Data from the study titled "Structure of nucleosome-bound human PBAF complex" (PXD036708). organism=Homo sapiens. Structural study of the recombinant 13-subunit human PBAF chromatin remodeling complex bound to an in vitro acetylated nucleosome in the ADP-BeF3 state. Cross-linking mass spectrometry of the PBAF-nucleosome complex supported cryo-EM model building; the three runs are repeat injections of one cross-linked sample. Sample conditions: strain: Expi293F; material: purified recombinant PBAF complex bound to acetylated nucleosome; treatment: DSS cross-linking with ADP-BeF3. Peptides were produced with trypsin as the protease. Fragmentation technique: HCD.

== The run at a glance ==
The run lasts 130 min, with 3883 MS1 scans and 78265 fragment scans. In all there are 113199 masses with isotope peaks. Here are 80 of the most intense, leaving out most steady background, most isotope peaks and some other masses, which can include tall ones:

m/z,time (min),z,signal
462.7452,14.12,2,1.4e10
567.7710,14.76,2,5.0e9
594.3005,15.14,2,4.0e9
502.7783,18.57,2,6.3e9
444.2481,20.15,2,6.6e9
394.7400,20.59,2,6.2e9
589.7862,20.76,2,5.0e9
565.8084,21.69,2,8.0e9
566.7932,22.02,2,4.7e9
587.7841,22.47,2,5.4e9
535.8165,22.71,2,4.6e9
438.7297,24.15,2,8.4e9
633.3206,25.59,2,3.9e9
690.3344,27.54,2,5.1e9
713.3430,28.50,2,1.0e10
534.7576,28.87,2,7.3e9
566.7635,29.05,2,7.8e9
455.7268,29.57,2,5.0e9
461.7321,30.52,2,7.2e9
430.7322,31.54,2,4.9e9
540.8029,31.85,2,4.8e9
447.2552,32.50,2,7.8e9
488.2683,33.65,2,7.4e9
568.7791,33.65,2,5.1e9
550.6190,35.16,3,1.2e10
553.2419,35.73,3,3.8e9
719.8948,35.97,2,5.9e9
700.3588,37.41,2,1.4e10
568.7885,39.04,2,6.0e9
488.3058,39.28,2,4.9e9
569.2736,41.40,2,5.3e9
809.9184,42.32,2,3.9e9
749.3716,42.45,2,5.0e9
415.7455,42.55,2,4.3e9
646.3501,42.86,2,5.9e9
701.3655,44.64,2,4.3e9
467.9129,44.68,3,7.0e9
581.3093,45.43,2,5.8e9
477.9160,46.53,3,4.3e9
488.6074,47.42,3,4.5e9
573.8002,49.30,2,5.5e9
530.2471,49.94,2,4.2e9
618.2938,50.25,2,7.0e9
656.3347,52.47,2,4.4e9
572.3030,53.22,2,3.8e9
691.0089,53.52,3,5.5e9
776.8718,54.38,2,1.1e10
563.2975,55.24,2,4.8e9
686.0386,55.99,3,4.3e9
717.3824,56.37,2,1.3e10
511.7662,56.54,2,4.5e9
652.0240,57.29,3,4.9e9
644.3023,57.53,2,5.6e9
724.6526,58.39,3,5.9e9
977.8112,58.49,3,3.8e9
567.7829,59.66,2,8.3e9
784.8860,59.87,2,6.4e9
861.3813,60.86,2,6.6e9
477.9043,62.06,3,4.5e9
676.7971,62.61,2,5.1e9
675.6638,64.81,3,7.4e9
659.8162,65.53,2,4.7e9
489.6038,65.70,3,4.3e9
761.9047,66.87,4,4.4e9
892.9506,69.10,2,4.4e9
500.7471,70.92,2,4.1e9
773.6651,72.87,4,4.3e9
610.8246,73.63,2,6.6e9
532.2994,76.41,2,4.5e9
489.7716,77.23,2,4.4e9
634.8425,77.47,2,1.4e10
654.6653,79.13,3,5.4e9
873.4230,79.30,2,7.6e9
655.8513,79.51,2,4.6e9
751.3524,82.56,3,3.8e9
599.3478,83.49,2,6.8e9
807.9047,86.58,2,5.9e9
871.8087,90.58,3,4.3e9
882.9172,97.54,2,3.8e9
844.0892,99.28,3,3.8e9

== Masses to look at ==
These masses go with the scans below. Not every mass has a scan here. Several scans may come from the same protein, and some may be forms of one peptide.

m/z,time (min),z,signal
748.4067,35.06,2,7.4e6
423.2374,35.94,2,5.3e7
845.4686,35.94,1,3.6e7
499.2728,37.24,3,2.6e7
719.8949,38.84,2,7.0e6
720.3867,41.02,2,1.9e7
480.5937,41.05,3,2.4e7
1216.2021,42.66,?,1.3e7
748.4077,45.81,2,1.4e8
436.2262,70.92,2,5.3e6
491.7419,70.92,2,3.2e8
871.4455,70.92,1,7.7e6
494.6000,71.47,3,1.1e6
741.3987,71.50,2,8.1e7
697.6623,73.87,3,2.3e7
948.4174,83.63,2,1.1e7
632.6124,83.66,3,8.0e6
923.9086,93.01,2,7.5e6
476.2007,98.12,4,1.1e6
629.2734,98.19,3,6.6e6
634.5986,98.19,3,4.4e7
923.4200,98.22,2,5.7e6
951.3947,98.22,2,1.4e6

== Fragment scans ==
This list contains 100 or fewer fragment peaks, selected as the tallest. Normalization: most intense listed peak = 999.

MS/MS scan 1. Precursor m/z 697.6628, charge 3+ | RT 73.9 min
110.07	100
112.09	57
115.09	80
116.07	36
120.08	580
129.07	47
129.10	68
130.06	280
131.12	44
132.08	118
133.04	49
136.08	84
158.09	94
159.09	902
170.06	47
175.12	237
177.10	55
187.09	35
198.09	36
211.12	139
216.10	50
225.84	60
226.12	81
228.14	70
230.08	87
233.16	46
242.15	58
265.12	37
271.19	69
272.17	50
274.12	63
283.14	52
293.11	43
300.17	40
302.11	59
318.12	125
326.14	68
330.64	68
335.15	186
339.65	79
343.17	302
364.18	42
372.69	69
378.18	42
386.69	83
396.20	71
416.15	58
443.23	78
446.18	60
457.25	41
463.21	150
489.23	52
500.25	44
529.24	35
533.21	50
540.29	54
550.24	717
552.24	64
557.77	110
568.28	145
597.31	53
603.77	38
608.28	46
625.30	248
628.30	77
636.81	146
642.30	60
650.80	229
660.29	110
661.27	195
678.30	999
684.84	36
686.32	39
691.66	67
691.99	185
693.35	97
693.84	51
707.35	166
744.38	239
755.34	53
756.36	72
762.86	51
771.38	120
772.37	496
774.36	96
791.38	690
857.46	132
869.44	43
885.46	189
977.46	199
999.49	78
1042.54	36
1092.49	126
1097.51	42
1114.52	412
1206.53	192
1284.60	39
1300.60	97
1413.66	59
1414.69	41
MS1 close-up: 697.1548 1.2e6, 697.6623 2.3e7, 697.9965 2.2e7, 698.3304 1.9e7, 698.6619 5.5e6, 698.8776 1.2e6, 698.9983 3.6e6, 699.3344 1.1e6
Possible sequences:
1) ARDPQGFINDWLQSQC[Carbamidomethyl]R: secure, 99%
Protein: SWI/SNF-related matrix-associated actin-dependent regulator of chromatin subfamily D member 1 (SMARCD1, Q96GM5)
Ion assignments: 112.09 [immonium R-NH3], 120.08 [immonium F], 133.04 [immonium C(cam)], 158.09 [y1-NH3+], 159.09 [immonium W], 175.12 [y1+], 198.09 [int. QS-H2O], 211.12 [b2-NH3+], 216.10 [int. QS], 226.12 [int. PQ], 228.14 [b2+], 230.08 [int. ND], 242.15 [int. LQ], 272.17 [int. WL-CO], 274.12 [int. DW-CO], 283.14 [int. PQG], 300.17 [int. WL], 302.11 [int. DW], 318.12 [y2-NH3+], 326.14 [b3-NH3+], 330.64 [y5-H2O++], 335.15 [y2+], 339.65 [y5++], 343.17 [b3+], 378.18 [b7-NH3++], 386.69 [b7++], 396.20 [y6++], 416.15 [int. NDW], 443.23 [b8++], 446.18 [y3-NH3+], 463.21 [y3+], 489.23 [y7++], 500.25 [b9++], 529.24 [int. INDW], 533.21 [y4-NH3+], 540.29 [a5+], 550.24 [y4+], 557.77 [b10++], 568.28 [b5+], 597.31 [a6+], 603.77 [y9++], 608.28 [b6-NH3+], 625.30 [b6+], 650.80 [b11++], 660.29 [y5-H2O+], 661.27 [y5-NH3+], 678.30 [y5+], 691.66 [parent-H2O+++], 691.99 [parent-NH3+++], 707.35 [b12++], 744.38 [a7+], 762.86 [b13-NH3++], 771.38 [b13++], 772.37 [b7+], 791.38 [y6+], 857.46 [a8+], 885.46 [b8+], 977.46 [y7+], 999.49 [b9+], 1092.49 [y8+], 1097.51 [b10-NH3+], 1114.52 [b10+], 1206.53 [y9+], 1300.60 [b11+]

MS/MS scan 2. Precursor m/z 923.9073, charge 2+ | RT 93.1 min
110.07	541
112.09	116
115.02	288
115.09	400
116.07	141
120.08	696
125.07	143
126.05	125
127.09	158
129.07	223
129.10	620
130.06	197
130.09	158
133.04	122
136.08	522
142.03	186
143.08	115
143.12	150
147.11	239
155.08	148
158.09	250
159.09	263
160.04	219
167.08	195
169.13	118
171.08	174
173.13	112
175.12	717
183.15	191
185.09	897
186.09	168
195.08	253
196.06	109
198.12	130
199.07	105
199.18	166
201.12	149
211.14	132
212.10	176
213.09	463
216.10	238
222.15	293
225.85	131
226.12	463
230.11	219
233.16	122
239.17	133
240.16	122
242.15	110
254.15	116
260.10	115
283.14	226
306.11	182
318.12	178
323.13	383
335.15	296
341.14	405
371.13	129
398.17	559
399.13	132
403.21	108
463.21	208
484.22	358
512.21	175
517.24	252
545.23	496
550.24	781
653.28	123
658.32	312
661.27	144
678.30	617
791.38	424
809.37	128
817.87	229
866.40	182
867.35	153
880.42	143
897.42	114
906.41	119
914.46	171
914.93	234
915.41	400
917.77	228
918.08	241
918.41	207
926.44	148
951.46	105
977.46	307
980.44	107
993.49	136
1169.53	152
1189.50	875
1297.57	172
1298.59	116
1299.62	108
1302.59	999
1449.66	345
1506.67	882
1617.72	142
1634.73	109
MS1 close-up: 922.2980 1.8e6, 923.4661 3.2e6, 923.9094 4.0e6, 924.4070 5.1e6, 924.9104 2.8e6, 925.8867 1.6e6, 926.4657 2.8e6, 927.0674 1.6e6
Compared with scan 1, this peptide measures about 244.17 Da lighter. Recurring here: scan 1's y1+, y2+, y3+, y4+, y5+, y6+ and y7+.
Possible sequences:
1) DPQGFIN[Ammonia-loss]DWLQSQC[Carbamidomethyl]R: favoured, 75%
Protein: SWI/SNF-related matrix-associated actin-dependent regulator of chromatin subfamily D member 1 (SMARCD1, Q96GM5), if the peptide is right
Ion assignments: 112.09 [immonium R-NH3], 120.08 [immonium F], 133.04 [immonium C(cam)], 158.09 [y1-NH3+], 159.09 [immonium W], 175.12 [y1+], 185.09 [a2+], 186.09 [int. QG], 195.08 [b2-H2O+], 198.12 [int. PQ-CO], 213.09 [b2+], 216.10 [int. QS], 226.12 [int. PQ], 242.15 [int. LQ], 283.14 [int. PQG], 318.12 [y2-NH3+], 323.13 [b3-H2O+], 335.15 [y2+], 341.14 [b3+], 398.17 [b4+], 399.13 [int. N[Ammonia-loss]DW], 463.21 [y3+], 512.21 [int. IN[Ammonia-loss]DW], 517.24 [a5+], 545.23 [b5+], 550.24 [y4+], 658.32 [b6+], 661.27 [y5-NH3+], 678.30 [y5+], 791.38 [y6+], 817.87 [y13++], 866.40 [y14++], 977.46 [y7+], 1169.53 [b10+], 1189.50 [y9+], 1297.57 [b11+], 1302.59 [y10+], 1449.66 [y11+], 1506.67 [y12+], 1617.72 [y13-NH3+], 1634.73 [y13+]

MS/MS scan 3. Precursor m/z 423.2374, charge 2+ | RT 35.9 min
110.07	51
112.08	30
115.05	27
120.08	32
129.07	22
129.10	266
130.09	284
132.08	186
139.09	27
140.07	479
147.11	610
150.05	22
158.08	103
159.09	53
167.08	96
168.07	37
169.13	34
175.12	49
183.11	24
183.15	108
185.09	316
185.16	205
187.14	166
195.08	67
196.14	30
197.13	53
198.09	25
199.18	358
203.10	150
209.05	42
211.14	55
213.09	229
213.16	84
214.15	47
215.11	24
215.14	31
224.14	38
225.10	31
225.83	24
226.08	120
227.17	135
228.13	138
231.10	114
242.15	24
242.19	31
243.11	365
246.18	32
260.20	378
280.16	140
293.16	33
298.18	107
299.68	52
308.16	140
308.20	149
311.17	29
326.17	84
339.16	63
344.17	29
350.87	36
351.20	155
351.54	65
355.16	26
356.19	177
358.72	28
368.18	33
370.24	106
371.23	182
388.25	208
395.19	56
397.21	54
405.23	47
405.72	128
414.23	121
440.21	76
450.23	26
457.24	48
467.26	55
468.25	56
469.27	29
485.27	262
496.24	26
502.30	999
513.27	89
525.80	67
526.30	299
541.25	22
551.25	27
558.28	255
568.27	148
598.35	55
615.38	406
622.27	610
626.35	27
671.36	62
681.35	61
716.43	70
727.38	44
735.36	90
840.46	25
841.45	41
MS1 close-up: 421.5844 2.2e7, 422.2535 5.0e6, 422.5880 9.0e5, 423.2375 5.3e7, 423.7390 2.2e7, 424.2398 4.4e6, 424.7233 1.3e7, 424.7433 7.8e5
Possible sequences:
1) ETINQLK: secure, 99%
Protein: SWI/SNF-related matrix-associated actin-dependent regulator of chromatin subfamily D member 1 (SMARCD1, Q96GM5)
Ion assignments: 129.10 [y1-H2O+], 130.09 [y1-NH3+], 147.11 [y1+], 203.10 [a2+], 213.09 [b2-H2O+], 231.10 [b2+], 242.19 [y2-H2O+], 260.20 [y2+], 299.68 [y5-NH3++], 308.20 [y5++], 326.17 [b3-H2O+], 356.19 [int. INQ], 358.72 [y6++], 370.24 [y3-H2O+], 371.23 [y3-NH3+], 388.25 [y3+], 414.23 [parent-H2O++], 440.21 [b4-H2O+], 457.24 [int. TINQ], 485.27 [y4-NH3+], 502.30 [y4+], 568.27 [b5-H2O+], 598.35 [y5-NH3+], 615.38 [y5+], 681.35 [b6-H2O+], 716.43 [y6+]

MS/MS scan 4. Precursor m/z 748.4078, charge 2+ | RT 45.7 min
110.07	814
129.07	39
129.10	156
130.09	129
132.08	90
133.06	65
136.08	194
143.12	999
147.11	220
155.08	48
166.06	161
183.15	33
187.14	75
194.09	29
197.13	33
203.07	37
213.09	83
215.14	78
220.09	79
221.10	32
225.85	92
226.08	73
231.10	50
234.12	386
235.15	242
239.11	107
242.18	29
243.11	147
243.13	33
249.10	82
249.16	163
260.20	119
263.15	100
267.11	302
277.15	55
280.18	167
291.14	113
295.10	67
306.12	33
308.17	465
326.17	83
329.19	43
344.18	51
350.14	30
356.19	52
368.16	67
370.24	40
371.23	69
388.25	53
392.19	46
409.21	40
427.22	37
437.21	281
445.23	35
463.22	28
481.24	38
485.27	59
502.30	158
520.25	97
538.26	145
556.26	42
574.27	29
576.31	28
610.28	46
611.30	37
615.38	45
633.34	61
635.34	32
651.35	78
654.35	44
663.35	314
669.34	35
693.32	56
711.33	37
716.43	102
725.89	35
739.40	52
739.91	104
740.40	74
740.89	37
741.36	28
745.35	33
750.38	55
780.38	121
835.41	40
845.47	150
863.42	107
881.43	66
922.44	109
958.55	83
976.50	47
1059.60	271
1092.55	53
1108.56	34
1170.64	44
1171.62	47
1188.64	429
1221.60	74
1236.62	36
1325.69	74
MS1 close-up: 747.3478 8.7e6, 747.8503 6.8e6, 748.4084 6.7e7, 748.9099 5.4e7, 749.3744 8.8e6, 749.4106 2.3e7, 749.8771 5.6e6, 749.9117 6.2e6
Compared with scan 3, the neutral mass is about 650.34 Da heavier. Recurring here: that scan's y1+, y2+, y3+, y4+, y5+ and y6+. Shifted by that mass: that scan's b2+ to 881.43 (b7+ here).
Possible sequences:
1) [Carbamidomethyl]-IHETIETINQLK: favoured, 80%
Protein: SWI/SNF-related matrix-associated actin-dependent regulator of chromatin subfamily D member 1 (SMARCD1, Q96GM5), if the peptide is right
Ion assignments: 110.07 [immonium H], 129.10 [y1-H2O+], 130.09 [y1-NH3+], 143.12 [a1+], 147.11 [y1+], 187.14 [int. TI-CO], 197.13 [int. TI-H2O], 213.09 [int. ET-H2O], 215.14 [int. TI], 231.10 [int. ET], 239.11 [int. HE-CO], 242.18 [y2-H2O+], 243.11 [int. NQ], 243.13 [int. IE], 249.10 [int. HE-H2O], 260.20 [y2+], 267.11 [int. HE], 280.18 [a2+], 308.17 [b2+], 326.17 [int. ETI-H2O], 344.18 [int. ETI], 350.14 [int. HET-H2O], 356.19 [int. INQ], 368.16 [int. HET], 370.24 [y3-H2O+], 371.23 [y3-NH3+], 388.25 [y3+], 437.21 [b3+], 445.23 [int. TIET], 481.24 [int. HETI], 485.27 [y4-NH3+], 502.30 [y4+], 520.25 [b4-H2O+], 538.26 [b4+], 615.38 [y5+], 633.34 [b5-H2O+], 651.35 [b5+], 654.35 [y11-H2O++], 663.35 [y11++], 716.43 [y6+], 739.40 [parent-H2O++], 780.38 [b6+], 845.47 [y7+], 863.42 [b7-H2O+], 881.43 [b7+], 958.55 [y8+], 976.50 [b8-H2O+], 1059.60 [y9+], 1108.56 [b9+], 1170.64 [y10-H2O+], 1171.62 [y10-NH3+], 1188.64 [y10+], 1236.62 [b10+], 1325.69 [y11+]

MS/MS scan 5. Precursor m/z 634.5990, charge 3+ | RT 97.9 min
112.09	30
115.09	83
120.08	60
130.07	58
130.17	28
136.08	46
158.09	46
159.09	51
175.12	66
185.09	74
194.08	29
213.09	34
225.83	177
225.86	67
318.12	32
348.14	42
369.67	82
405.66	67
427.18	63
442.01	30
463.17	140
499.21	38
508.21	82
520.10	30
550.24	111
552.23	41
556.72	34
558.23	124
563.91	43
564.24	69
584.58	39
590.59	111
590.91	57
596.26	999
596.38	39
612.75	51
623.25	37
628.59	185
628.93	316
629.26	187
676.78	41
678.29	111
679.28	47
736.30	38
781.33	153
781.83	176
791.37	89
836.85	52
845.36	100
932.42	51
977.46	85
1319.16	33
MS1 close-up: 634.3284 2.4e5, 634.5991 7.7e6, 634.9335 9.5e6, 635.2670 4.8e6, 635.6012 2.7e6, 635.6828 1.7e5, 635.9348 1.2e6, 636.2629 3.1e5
Against scan 1, the neutral mass is about 189.19 Da lighter. The peaks in common include scan 1's y1+, y4+, y5+, y6+ and y7+.
Possible sequences:
1) DPQGFINDWLQSQC[Carbamidomethyl]R and a calcium ion in place of two protons (+37.947 Da), position not fixed by the fragments: probable, 90%
Protein: SWI/SNF-related matrix-associated actin-dependent regulator of chromatin subfamily D member 1 (SMARCD1, Q96GM5)
Ion assignments: 112.09 [immonium R-NH3], 120.08 [immonium F], 158.09 [y1-NH3+], 159.09 [immonium W], 175.12 [y1+], 185.09 [a2+], 213.09 [b2+], 318.12 [y2-NH3+], 550.24 [y4+], 556.72 [y8-H2O++], 563.91 [y13+++], 564.24 [y13+++ iso1], 596.26 [y14+++], 628.59 [parent-H2O+++], 628.93 [parent-H2O+++ iso1], 678.29 [y5+], 679.28 [y10++], 781.33 [y12++], 781.83 [y12++ iso1], 791.37 [y6+], 836.85 [y13-NH3++], 845.36 [y13++], 977.46 [y7+]

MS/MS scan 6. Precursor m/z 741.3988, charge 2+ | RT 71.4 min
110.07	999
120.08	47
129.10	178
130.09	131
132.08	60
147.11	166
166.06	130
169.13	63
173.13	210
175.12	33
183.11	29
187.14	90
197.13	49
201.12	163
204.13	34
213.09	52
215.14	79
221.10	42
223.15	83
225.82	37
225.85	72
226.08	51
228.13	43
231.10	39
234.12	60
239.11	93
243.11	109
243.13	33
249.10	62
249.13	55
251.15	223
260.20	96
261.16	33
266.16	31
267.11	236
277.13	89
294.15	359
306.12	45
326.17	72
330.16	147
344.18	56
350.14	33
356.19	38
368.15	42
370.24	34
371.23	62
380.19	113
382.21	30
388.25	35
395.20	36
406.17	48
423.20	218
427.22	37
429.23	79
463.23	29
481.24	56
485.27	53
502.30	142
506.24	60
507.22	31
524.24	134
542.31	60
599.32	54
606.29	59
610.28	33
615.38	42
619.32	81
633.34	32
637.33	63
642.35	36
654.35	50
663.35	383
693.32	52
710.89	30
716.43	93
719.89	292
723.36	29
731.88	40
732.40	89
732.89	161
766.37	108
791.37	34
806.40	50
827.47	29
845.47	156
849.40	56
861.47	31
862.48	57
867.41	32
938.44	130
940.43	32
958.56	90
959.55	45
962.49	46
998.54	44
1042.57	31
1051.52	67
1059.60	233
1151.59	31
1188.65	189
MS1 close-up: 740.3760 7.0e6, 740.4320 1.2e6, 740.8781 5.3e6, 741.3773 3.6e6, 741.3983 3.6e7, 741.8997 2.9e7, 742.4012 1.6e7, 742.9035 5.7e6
Relative to scan 3, the neutral mass is about 636.32 Da heavier. The peaks in common include that scan's y1+, y2+, y3+, y4+, y5+ and y6+. Shifted by that mass: scan 3's b2+ to 867.41 (b7+ here).
Possible sequences:
1) [Carbamyl]-IHETIETINQLK: probable, 90%
Protein: SWI/SNF-related matrix-associated actin-dependent regulator of chromatin subfamily D member 1 (SMARCD1, Q96GM5)
Ion assignments: 110.07 [immonium H], 129.10 [a1+], 130.09 [y1-NH3+], 147.11 [y1+], 187.14 [int. TI-CO], 197.13 [int. TI-H2O], 213.09 [int. ET-H2O], 215.14 [int. TI], 228.13 [int. IN], 231.10 [int. ET], 239.11 [int. HE-CO], 243.11 [int. NQ], 243.13 [int. IE], 249.10 [int. HE-H2O], 260.20 [y2+], 266.16 [a2+], 267.11 [int. HE], 294.15 [b2+], 326.17 [int. ETI-H2O], 344.18 [int. ETI], 350.14 [int. HET-H2O], 356.19 [int. INQ], 368.15 [int. HET], 370.24 [y3-H2O+], 371.23 [y3-NH3+], 388.25 [y3+], 395.20 [a3+], 423.20 [b3+], 485.27 [y4-NH3+], 502.30 [y4+], 506.24 [b4-H2O+], 615.38 [y5+], 619.32 [b5-H2O+], 637.33 [b5+], 654.35 [y11-H2O++], 663.35 [y11++], 716.43 [y6+], 732.89 [parent-NH3++], 766.37 [b6+], 845.47 [y7+], 849.40 [b7-H2O+], 867.41 [b7+], 958.56 [y8+], 962.49 [b8-H2O+], 1042.57 [y9-NH3+], 1059.60 [y9+], 1188.65 [y10+]

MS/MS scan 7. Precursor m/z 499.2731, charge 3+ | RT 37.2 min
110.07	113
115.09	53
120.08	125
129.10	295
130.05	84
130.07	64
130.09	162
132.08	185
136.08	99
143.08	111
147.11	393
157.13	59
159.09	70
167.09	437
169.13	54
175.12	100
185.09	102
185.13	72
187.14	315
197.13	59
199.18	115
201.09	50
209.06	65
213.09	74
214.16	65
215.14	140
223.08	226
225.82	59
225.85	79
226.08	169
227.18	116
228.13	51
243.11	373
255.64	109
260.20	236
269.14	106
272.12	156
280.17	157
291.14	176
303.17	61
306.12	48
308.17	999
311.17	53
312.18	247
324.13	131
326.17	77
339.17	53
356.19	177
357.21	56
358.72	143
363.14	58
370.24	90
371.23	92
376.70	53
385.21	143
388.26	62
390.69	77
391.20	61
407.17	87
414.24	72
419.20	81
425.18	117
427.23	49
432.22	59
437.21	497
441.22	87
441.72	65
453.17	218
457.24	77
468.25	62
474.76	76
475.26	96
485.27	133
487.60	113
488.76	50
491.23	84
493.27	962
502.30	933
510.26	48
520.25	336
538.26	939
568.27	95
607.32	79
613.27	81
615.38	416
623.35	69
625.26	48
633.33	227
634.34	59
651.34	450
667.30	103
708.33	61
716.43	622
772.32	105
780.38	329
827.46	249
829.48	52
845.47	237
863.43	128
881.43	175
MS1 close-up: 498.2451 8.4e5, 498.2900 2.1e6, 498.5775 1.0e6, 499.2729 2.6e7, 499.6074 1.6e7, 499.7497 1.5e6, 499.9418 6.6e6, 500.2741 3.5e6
Relative to scan 6, this peptide measures about 14.01 Da heavier. The peaks in common include that scan's y1+, y2+, y3+, y4+, y5+, y6+ and y7+. Shifted by that mass: that scan's b2+ to 308.17, b3+ to 437.21, b5+ to 651.34, b6+ to 780.38, b7+ to 881.43.
Possible sequences:
1) IH[Carbamidomethyl]ETIETINQLK: uncertain, 60%
2) [Carbamidomethyl]-IHETIETINQLK: outside chance, 15%
The doubt is over which residue is modified.
Protein: SWI/SNF-related matrix-associated actin-dependent regulator of chromatin subfamily D member 1 (SMARCD1, Q96GM5), if the peptide is right
Ion assignments, taking the likeliest candidate: 110.07 [immonium H], 129.10 [y1-H2O+], 130.09 [y1-NH3+], 147.11 [y1+], 187.14 [int. TI-CO], 197.13 [int. TI-H2O], 215.14 [int. TI], 228.13 [int. IN], 243.11 [int. NQ], 260.20 [y2+], 280.17 [a2+], 306.12 [int. H[Carbamidomethyl]E-H2O], 308.17 [b2+], 324.13 [int. H[Carbamidomethyl]E], 326.17 [b5++], 356.19 [int. INQ], 358.72 [y6++], 370.24 [y3-H2O+], 371.23 [y3-NH3+], 388.26 [y3+], 390.69 [b6++], 407.17 [int. H[Carbamidomethyl]ET-H2O], 414.24 [y7-H2O++], 419.20 [b3-H2O+], 425.18 [int. H[Carbamidomethyl]ET], 432.22 [b7-H2O++], 437.21 [b3+], 441.22 [b7++], 457.24 [int. TINQ], 485.27 [y4-NH3+], 488.76 [b8-H2O++], 493.27 [parent-H2O+++], 502.30 [y4+], 520.25 [b4-H2O+], 538.26 [b4+], 615.38 [y5+], 623.35 [a5+], 633.33 [b5-H2O+], 651.34 [b5+], 716.43 [y6+], 780.38 [b6+], 827.46 [y7-H2O+], 845.47 [y7+], 863.43 [b7-H2O+], 881.43 [b7+]

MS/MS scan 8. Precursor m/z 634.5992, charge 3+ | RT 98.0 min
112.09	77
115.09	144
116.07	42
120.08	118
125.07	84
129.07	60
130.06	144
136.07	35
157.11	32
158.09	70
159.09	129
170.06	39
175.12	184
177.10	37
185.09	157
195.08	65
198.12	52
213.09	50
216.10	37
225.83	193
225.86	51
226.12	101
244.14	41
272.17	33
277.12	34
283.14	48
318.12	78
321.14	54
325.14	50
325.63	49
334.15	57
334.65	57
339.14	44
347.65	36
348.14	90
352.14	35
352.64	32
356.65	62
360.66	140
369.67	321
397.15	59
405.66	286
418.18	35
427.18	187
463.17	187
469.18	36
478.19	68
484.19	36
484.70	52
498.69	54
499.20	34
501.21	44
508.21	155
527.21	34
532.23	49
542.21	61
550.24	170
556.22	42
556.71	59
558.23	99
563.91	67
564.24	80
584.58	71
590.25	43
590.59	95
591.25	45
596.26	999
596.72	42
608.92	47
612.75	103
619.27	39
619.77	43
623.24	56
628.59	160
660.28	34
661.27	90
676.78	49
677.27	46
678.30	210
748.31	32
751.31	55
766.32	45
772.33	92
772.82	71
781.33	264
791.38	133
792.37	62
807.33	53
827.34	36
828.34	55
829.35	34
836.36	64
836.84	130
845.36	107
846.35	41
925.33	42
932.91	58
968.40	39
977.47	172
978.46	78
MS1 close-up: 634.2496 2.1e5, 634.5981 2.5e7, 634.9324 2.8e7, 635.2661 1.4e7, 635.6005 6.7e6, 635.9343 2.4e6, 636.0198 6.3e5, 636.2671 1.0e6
The same precursor as scan 5 and at about the same time. Shared peaks include scan 5's y4+, y5+, y6+, y7+, y12++, y13++, y13+++ and y14+++.
Possible sequences:
1) DPQGFINDWLQSQC[Carbamidomethyl]R with a calcium ion in place of two protons (+37.947 Da); the site is not settled: probable, 90%
Protein: SWI/SNF-related matrix-associated actin-dependent regulator of chromatin subfamily D member 1 (SMARCD1, Q96GM5)
Ion assignments: 112.09 [immonium R-NH3], 120.08 [immonium F], 157.11 [y1-H2O+], 158.09 [y1-NH3+], 159.09 [immonium W], 175.12 [y1+], 185.09 [a2+], 195.08 [b2-H2O+], 213.09 [b2+], 318.12 [y2-NH3+], 532.23 [y4-H2O+], 550.24 [y4+], 556.71 [y8-H2O++], 563.91 [y13+++], 564.24 [y13+++ iso1], 596.26 [y14+++], 628.59 [parent-H2O+++], 660.28 [y5-H2O+], 661.27 [y5-NH3+], 678.30 [y5+], 772.33 [y12-H2O++], 772.82 [y12-NH3++], 781.33 [y12++], 791.38 [y6+], 836.36 [y13-H2O++], 836.84 [y13-NH3++], 845.36 [y13++], 925.33 [b8+], 977.47 [y7+]

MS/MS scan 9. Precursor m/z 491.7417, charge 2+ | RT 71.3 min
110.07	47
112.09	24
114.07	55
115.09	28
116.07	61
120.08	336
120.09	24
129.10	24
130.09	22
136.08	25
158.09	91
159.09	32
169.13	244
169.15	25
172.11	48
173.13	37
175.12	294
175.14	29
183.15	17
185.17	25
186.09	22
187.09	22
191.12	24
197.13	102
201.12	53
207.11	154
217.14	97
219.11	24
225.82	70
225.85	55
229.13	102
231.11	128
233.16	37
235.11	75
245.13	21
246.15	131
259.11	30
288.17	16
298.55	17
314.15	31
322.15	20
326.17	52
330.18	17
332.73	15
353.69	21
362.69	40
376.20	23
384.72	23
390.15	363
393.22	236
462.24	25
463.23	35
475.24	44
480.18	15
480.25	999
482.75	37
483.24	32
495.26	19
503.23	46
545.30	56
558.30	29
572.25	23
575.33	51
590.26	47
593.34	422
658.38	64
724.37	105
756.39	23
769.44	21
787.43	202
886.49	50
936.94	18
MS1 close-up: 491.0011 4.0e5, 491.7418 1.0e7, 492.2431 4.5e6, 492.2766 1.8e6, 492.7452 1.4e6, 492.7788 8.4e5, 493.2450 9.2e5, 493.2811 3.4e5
Possible sequences:
1) [Glu->pyro-Glu]-EFMLSFAR: favoured, 75%
Protein: SWI/SNF-related matrix-associated actin-dependent regulator of chromatin subfamily D member 1 (SMARCD1, Q96GM5), if the peptide is right
Ion assignments: 112.09 [immonium R-NH3], 120.08 [immonium F], 158.09 [y1-NH3+], 173.13 [int. LS-CO], 175.12 [y1+], 191.12 [int. FA-CO], 201.12 [int. LS], 207.11 [int. SF-CO], 217.14 [int. ML-CO], 219.11 [int. FA], 229.13 [y2-NH3+], 231.11 [a2+], 235.11 [int. SF], 245.13 [int. ML], 246.15 [y2+], 259.11 [b2+], 288.17 [y5-H2O++], 353.69 [y6-H2O++], 362.69 [y6++], 376.20 [y3-NH3+], 390.15 [b3+], 393.22 [y3+], 462.24 [y4-H2O+], 463.23 [y4-NH3+], 475.24 [a4+], 480.25 [y4+], 503.23 [b4+], 572.25 [b5-H2O+], 575.33 [y5-H2O+], 590.26 [b5+], 593.34 [y5+], 724.37 [y6+]

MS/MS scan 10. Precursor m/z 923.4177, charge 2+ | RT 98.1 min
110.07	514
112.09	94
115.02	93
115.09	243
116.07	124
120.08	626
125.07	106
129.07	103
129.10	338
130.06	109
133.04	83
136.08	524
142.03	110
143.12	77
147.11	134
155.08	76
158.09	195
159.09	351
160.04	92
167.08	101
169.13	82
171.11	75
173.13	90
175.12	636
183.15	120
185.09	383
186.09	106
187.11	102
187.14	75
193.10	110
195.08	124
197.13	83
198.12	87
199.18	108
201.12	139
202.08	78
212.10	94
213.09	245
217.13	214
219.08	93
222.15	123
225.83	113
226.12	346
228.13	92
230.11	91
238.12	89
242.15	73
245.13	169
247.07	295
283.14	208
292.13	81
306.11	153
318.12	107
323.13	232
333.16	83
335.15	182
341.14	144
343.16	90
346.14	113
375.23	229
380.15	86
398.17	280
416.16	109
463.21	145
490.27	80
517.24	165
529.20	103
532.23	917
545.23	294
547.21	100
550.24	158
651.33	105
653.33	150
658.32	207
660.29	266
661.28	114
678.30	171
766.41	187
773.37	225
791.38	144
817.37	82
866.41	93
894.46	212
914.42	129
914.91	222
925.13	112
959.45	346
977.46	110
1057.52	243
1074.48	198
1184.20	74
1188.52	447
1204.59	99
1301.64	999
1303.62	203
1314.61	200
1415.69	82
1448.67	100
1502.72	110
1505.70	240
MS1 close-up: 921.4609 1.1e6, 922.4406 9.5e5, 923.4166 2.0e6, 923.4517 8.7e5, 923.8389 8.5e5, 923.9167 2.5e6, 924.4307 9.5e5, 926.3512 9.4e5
Possible sequences: not identified

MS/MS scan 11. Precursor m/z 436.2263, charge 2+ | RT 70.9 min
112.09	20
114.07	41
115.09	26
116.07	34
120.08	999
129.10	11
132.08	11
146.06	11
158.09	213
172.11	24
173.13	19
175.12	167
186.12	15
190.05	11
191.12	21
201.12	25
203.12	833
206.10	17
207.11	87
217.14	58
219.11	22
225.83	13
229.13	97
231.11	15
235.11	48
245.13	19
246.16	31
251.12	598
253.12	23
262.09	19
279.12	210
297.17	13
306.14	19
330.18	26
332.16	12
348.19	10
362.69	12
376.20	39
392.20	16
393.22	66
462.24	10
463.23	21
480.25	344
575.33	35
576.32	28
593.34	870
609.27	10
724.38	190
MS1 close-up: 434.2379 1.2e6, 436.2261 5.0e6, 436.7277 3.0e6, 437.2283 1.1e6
Possible sequences:
1) FMLSFAR: secure, 99%
Protein: SWI/SNF-related matrix-associated actin-dependent regulator of chromatin subfamily D member 1 (SMARCD1, Q96GM5)
Ion assignments: 112.09 [immonium R-NH3], 120.08 [immonium F], 173.13 [int. LS-CO], 175.12 [y1+], 191.12 [int. FA-CO], 201.12 [int. LS], 207.11 [int. SF-CO], 217.14 [int. ML-CO], 219.11 [int. FA], 229.13 [y2-NH3+], 235.11 [int. SF], 245.13 [int. ML], 246.16 [y2+], 251.12 [a2+], 279.12 [b2+], 297.17 [y5++], 306.14 [int. SFA], 330.18 [int. LSF-H2O], 348.19 [int. LSF], 362.69 [y6++], 376.20 [y3-NH3+], 392.20 [b3+], 393.22 [y3+], 462.24 [y4-H2O+], 463.23 [y4-NH3+], 480.25 [y4+], 575.33 [y5-H2O+], 576.32 [y5-NH3+], 593.34 [y5+], 724.38 [y6+]

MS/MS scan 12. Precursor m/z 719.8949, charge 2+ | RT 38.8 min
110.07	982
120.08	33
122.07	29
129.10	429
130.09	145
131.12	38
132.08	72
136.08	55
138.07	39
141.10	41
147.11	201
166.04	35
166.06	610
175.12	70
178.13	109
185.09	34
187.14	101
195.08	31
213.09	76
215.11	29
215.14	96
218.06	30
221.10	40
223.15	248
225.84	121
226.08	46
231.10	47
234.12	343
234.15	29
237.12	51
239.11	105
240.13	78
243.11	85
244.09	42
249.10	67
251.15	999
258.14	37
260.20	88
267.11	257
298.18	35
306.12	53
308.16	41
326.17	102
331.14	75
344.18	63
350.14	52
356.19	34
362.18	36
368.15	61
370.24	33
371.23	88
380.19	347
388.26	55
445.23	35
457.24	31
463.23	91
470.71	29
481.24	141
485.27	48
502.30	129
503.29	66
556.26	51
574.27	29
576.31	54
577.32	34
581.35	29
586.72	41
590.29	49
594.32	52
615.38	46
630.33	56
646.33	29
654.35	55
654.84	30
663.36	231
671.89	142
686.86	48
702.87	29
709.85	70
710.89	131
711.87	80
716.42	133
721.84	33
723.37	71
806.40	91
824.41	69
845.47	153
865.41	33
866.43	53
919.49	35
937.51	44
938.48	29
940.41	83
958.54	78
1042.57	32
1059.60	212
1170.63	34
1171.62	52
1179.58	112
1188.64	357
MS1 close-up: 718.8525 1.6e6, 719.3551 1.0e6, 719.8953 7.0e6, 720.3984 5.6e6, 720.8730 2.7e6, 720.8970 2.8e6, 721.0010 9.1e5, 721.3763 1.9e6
Against scan 6, the neutral mass is about 43.01 Da lighter. Shared peaks include scan 6's y4+, y5+, y6+, y7+, y8+, y9+, y10+ and y11++. Moved by the same mass: that scan's b2+ to 251.15, b3+ to 380.19, b5+ to 594.32, b6+ to 723.37, b7+ to 824.41.
Possible sequences:
1) IHETIETINQLK: secure, 99%
Protein: SWI/SNF-related matrix-associated actin-dependent regulator of chromatin subfamily D member 1 (SMARCD1, Q96GM5)
Ion assignments: 110.07 [immonium H], 129.10 [y1-H2O+], 130.09 [y1-NH3+], 147.11 [y1+], 187.14 [int. TI-CO], 213.09 [int. ET-H2O], 215.11 [int. NQ-CO], 215.14 [int. TI], 223.15 [a2+], 231.10 [int. ET], 239.11 [int. HE-CO], 243.11 [int. NQ], 249.10 [int. HE-H2O], 251.15 [b2+], 260.20 [y2+], 267.11 [int. HE], 326.17 [int. ETI-H2O], 344.18 [int. ETI], 350.14 [int. HET-H2O], 356.19 [int. INQ], 362.18 [b6++], 368.15 [int. HET], 371.23 [y3-NH3+], 380.19 [b3+], 388.26 [y3+], 445.23 [int. TIET], 463.23 [b4-H2O+], 481.24 [b4+], 485.27 [y4-NH3+], 502.30 [y4+], 576.31 [b5-H2O+], 594.32 [b5+], 615.38 [y5+], 654.35 [y11-H2O++], 654.84 [y11-NH3++], 663.36 [y11++], 710.89 [parent-H2O++], 716.42 [y6+], 723.37 [b6+], 806.40 [b7-H2O+], 824.41 [b7+], 845.47 [y7+], 919.49 [b8-H2O+], 937.51 [b8+], 958.54 [y8+], 1042.57 [y9-NH3+], 1059.60 [y9+], 1170.63 [y10-H2O+], 1171.62 [y10-NH3+], 1188.64 [y10+]

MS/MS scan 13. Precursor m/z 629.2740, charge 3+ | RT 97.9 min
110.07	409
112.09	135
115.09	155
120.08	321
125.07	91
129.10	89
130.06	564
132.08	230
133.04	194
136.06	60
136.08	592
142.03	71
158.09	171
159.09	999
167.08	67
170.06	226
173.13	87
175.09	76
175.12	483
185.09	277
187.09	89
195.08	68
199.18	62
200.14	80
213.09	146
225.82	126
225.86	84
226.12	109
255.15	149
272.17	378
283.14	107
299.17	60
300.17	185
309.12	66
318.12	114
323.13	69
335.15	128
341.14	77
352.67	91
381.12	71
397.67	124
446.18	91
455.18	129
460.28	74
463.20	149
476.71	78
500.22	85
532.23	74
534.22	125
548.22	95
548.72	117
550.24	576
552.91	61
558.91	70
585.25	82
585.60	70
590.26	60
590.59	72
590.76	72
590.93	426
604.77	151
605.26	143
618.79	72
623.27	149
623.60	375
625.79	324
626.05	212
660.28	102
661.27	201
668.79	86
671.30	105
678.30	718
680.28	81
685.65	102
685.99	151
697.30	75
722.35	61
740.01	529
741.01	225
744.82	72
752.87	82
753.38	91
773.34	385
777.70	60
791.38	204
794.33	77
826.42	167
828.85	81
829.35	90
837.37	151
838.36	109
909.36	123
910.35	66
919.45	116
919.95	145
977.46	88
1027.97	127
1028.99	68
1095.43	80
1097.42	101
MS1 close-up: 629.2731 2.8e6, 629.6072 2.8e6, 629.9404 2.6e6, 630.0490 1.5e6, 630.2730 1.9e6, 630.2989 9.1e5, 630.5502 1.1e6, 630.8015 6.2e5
Relative to scan 5, this peptide measures about 15.98 Da lighter. Shared peaks include that scan's b2+, y1+, y4+, y5+, y6+ and y7+. Shifted by that mass, divided by the ion's charge: that scan's y10++ to 671.30, y12++ to 773.34, y13++ to 837.37, y14+++ to 590.93.
Possible sequences:
1) DPQGFINDWLQSQC[Carbamidomethyl]R, carrying a sodium ion in place of a proton (+21.982 Da) at an undetermined site: probable, 90%
Protein: SWI/SNF-related matrix-associated actin-dependent regulator of chromatin subfamily D member 1 (SMARCD1, Q96GM5)
Ion assignments: 112.09 [immonium R-NH3], 120.08 [immonium F], 133.04 [immonium C(cam)], 158.09 [y1-NH3+], 159.09 [immonium W], 175.12 [y1+], 185.09 [a2+], 195.08 [b2-H2O+], 213.09 [b2+], 283.14 [int. PQG], 318.12 [y2-NH3+], 323.13 [b3-H2O+], 335.15 [y2+], 341.14 [b3+], 446.18 [y3-NH3+], 463.20 [y3+], 532.23 [y4-H2O+], 548.72 [y8-H2O++], 550.24 [y4+], 590.93 [y14+++], 623.27 [parent-H2O+++], 623.60 [parent-NH3+++], 660.28 [y5-H2O+], 661.27 [y5-NH3+], 671.30 [y10++], 678.30 [y5+], 744.82 [y11++], 773.34 [y12++], 791.38 [y6+], 828.85 [y13-NH3++], 829.35 [y13-NH3++ iso1], 837.37 [y13++], 909.36 [b8+], 977.46 [y7+], 1095.43 [b9+], 1097.42 [y8-NH3+]

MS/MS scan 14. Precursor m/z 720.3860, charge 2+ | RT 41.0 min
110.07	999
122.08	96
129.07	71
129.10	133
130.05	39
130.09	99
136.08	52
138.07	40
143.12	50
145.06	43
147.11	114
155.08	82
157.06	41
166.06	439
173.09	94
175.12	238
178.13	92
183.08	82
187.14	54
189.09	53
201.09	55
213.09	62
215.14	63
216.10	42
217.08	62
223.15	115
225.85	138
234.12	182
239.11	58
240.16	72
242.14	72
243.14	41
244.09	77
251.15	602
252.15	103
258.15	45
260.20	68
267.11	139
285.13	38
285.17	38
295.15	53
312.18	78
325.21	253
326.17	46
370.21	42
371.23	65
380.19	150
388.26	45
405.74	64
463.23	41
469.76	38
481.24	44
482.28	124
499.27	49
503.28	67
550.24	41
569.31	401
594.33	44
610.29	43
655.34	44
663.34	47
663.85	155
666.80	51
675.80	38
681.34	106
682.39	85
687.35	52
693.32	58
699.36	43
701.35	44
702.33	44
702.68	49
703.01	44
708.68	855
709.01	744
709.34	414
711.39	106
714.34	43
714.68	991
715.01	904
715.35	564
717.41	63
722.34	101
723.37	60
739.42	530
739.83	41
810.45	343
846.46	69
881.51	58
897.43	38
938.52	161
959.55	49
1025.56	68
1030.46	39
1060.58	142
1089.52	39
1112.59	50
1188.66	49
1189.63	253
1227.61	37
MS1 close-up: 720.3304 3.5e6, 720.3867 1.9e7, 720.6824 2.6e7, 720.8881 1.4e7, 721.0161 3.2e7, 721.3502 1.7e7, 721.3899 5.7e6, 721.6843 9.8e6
Relative to scan 12, this peptide measures about 0.98 Da heavier. Shared peaks include that scan's b2+, b3+, b4+, b5+, b6+, y1+, y2+ and y3+. Shifted by that mass: scan 12's y4+ to 503.28, y6+ to 717.41, y7+ to 846.46, y9+ to 1060.58, y10+ to 1189.63.
Possible sequences:
1) IHETIETIN[Deamidated]QLK: probable, 95%
Protein: SWI/SNF-related matrix-associated actin-dependent regulator of chromatin subfamily D member 1 (SMARCD1, Q96GM5)
Ion assignments: 110.07 [immonium H], 129.10 [y1-H2O+], 130.09 [y1-NH3+], 147.11 [y1+], 223.15 [a2+], 251.15 [b2+], 260.20 [y2+], 371.23 [y3-NH3+], 380.19 [b3+], 388.26 [y3+], 463.23 [b4-H2O+], 481.24 [b4+], 503.28 [y4+], 594.33 [b5+], 655.34 [y11-NH3++], 663.85 [y11++], 711.39 [parent-H2O++], 717.41 [y6+], 723.37 [b6+], 846.46 [y7+], 959.55 [y8+], 1060.58 [y9+], 1189.63 [y10+]

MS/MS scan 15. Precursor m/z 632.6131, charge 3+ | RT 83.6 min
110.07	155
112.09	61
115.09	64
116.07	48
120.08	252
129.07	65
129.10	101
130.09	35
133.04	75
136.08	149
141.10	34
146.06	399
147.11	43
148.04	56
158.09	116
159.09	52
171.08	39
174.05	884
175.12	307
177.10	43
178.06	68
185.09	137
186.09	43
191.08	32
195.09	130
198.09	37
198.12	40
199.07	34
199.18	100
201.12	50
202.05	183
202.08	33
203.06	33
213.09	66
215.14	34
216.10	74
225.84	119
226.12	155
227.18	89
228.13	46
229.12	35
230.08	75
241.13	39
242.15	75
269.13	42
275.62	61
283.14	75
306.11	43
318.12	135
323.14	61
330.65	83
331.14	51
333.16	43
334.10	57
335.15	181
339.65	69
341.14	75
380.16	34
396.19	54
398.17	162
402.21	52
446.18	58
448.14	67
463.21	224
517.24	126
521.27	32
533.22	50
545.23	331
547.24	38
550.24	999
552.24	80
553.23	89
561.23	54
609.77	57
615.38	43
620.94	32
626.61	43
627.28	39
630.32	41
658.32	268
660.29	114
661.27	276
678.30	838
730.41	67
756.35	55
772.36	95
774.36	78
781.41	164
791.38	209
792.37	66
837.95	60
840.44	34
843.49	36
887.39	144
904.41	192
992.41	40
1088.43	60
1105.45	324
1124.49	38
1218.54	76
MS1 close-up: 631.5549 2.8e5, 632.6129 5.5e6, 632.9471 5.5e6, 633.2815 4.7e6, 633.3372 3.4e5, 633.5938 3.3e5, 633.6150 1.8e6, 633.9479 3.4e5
Relative to scan 5, this peptide measures about 5.96 Da lighter. Recurring here: that scan's b2+, y1+, y4+, y5+ and y6+.
Possible sequences:
1) DPQGFINDW[Dioxidation]LQSQC[Carbamidomethyl]R: probable, 90%
Protein: SWI/SNF-related matrix-associated actin-dependent regulator of chromatin subfamily D member 1 (SMARCD1, Q96GM5)
Ion assignments: 112.09 [immonium R-NH3], 120.08 [immonium F], 133.04 [immonium C(cam)], 158.09 [y1-NH3+], 159.09 [immonium W], 175.12 [y1+], 185.09 [a2+], 186.09 [int. QG], 198.09 [int. QS-H2O], 198.12 [int. PQ-CO], 202.08 [int. ND-CO], 213.09 [b2+], 216.10 [int. QS], 226.12 [int. PQ], 228.13 [int. IN], 230.08 [int. ND], 242.15 [int. LQ], 275.62 [y4++], 283.14 [int. PQG], 306.11 [int. DW[Dioxidation]-CO], 318.12 [y2-NH3+], 323.14 [b3-H2O+], 330.65 [y5-H2O++], 331.14 [y5-NH3++], 333.16 [int. QGF], 334.10 [int. DW[Dioxidation]], 335.15 [y2+], 339.65 [y5++], 341.14 [b3+], 380.16 [b4-H2O+], 396.19 [y6++], 398.17 [b4+], 446.18 [y3-NH3+], 463.21 [y3+], 517.24 [a5+], 545.23 [b5+], 550.24 [y4+], 561.23 [int. INDW[Dioxidation]], 626.61 [parent-H2O+++], 630.32 [a6+], 658.32 [b6+], 660.29 [y5-H2O+], 661.27 [y5-NH3+], 678.30 [y5+], 772.36 [b7+], 774.36 [y6-NH3+], 791.38 [y6+], 887.39 [b8+], 992.41 [y7-NH3+], 1088.43 [b9-NH3+], 1105.45 [b9+], 1124.49 [y8+], 1218.54 [b10+]

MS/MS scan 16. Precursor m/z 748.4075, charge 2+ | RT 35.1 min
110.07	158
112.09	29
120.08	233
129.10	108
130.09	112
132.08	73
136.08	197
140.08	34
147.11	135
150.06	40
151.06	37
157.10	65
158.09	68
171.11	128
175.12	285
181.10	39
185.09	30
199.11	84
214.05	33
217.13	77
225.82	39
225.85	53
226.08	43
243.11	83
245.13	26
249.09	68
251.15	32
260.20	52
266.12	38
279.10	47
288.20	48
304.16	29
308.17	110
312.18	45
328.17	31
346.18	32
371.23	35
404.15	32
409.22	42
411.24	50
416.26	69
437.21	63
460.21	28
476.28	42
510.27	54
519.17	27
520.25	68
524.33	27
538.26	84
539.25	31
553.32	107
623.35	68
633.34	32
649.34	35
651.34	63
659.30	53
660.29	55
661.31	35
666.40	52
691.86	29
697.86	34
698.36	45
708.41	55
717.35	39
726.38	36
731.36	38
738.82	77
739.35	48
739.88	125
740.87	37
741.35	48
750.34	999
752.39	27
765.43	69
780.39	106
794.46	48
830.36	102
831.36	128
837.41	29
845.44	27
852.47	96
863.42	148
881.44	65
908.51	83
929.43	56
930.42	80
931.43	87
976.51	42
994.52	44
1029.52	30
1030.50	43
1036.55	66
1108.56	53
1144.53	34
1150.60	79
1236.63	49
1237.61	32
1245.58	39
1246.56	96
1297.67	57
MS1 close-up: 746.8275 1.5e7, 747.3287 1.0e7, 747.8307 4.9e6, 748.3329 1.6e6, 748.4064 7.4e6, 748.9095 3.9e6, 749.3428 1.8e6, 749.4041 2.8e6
Relative to scan 12, this peptide measures about 57.03 Da heavier. Recurring here: that scan's y1+ and y2+. Moved by the same mass: that scan's b2+ to 308.17, b3+ to 437.21, b4+ to 538.26, b5+ to 651.34, b6+ to 780.39.
Possible sequences:
1) [Carbamidomethyl]-IHETIETINQLK: uncertain, 60%
2) IH[Carbamidomethyl]ETIETINQLK: outside chance, 15%
The doubt is over which residue is modified.
Protein: SWI/SNF-related matrix-associated actin-dependent regulator of chromatin subfamily D member 1 (SMARCD1, Q96GM5), if the peptide is right
Ion assignments, taking the likeliest candidate: 110.07 [immonium H], 129.10 [y1-H2O+], 130.09 [y1-NH3+], 147.11 [y1+], 171.11 [b1+], 260.20 [y2+], 308.17 [b2+], 371.23 [y3-NH3+], 409.22 [a3+], 437.21 [b3+], 510.27 [a4+], 520.25 [b4-H2O+], 538.26 [b4+], 623.35 [a5+], 633.34 [b5-H2O+], 651.34 [b5+], 752.39 [a6+], 780.39 [b6+], 863.42 [b7-H2O+], 881.44 [b7+], 976.51 [b8-H2O+], 994.52 [b8+], 1108.56 [b9+], 1236.63 [b10+]

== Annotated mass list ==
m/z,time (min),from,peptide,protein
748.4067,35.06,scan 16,[Carbamidomethyl]-IHETIETINQLK (uncertain),"SMARCD1, if the peptide is right"
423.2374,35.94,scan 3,ETINQLK,SMARCD1
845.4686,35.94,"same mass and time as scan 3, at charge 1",ETINQLK,SMARCD1
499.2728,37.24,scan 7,IH[Carbamidomethyl]ETIETINQLK (uncertain),"SMARCD1, if the peptide is right"
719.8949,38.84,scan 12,IHETIETINQLK,SMARCD1
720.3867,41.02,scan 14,IHETIETIN[Deamidated]QLK,SMARCD1
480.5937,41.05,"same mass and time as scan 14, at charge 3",IHETIETIN[Deamidated]QLK,SMARCD1
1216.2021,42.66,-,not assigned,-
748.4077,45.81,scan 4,[Carbamidomethyl]-IHETIETINQLK (uncertain),"SMARCD1, if the peptide is right"
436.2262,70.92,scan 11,FMLSFAR,SMARCD1
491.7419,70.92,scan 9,[Glu->pyro-Glu]-EFMLSFAR (uncertain),"SMARCD1, if the peptide is right"
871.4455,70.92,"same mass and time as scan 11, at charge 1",FMLSFAR,SMARCD1
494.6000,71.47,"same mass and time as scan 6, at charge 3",[Carbamyl]-IHETIETINQLK,SMARCD1
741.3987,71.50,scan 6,[Carbamyl]-IHETIETINQLK,SMARCD1
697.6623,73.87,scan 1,ARDPQGFINDWLQSQC[Carbamidomethyl]R,SMARCD1
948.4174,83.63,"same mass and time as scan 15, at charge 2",DPQGFINDW[Dioxidation]LQSQC[Carbamidomethyl]R,SMARCD1
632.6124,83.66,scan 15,DPQGFINDW[Dioxidation]LQSQC[Carbamidomethyl]R,SMARCD1
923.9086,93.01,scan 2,DPQGFIN[Ammonia-loss]DWLQSQC[Carbamidomethyl]R (uncertain),"SMARCD1, if the peptide is right"
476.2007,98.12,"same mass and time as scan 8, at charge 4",DPQGFINDWLQSQC[Carbamidomethyl]R with a calcium ion in place of two protons (+37.947 Da) (unlocalised),SMARCD1
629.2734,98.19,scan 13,DPQGFINDWLQSQC[Carbamidomethyl]R with a sodium ion in place of a proton (+21.982 Da); the site is not settled,SMARCD1
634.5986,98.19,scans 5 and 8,"DPQGFINDWLQSQC[Carbamidomethyl]R plus a calcium ion in place of two protons (+37.947 Da), site not determined",SMARCD1
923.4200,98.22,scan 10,not assigned,-
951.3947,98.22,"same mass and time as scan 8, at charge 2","DPQGFINDWLQSQC[Carbamidomethyl]R, carrying a calcium ion in place of two protons (+37.947 Da) at an undetermined site",SMARCD1

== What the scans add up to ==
- Scans 1, 3, 5, 6, 8, 11, 12, 13, 14 and 15: 5 peptides of SWI/SNF-related matrix-associated actin-dependent regulator of chromatin subfamily D member 1 (SMARCD1, Q96GM5). These scans cover residues 424-435 and 440-461 of its 515 residues. Scans 2, 4, 7, 9 and 16 may belong here too.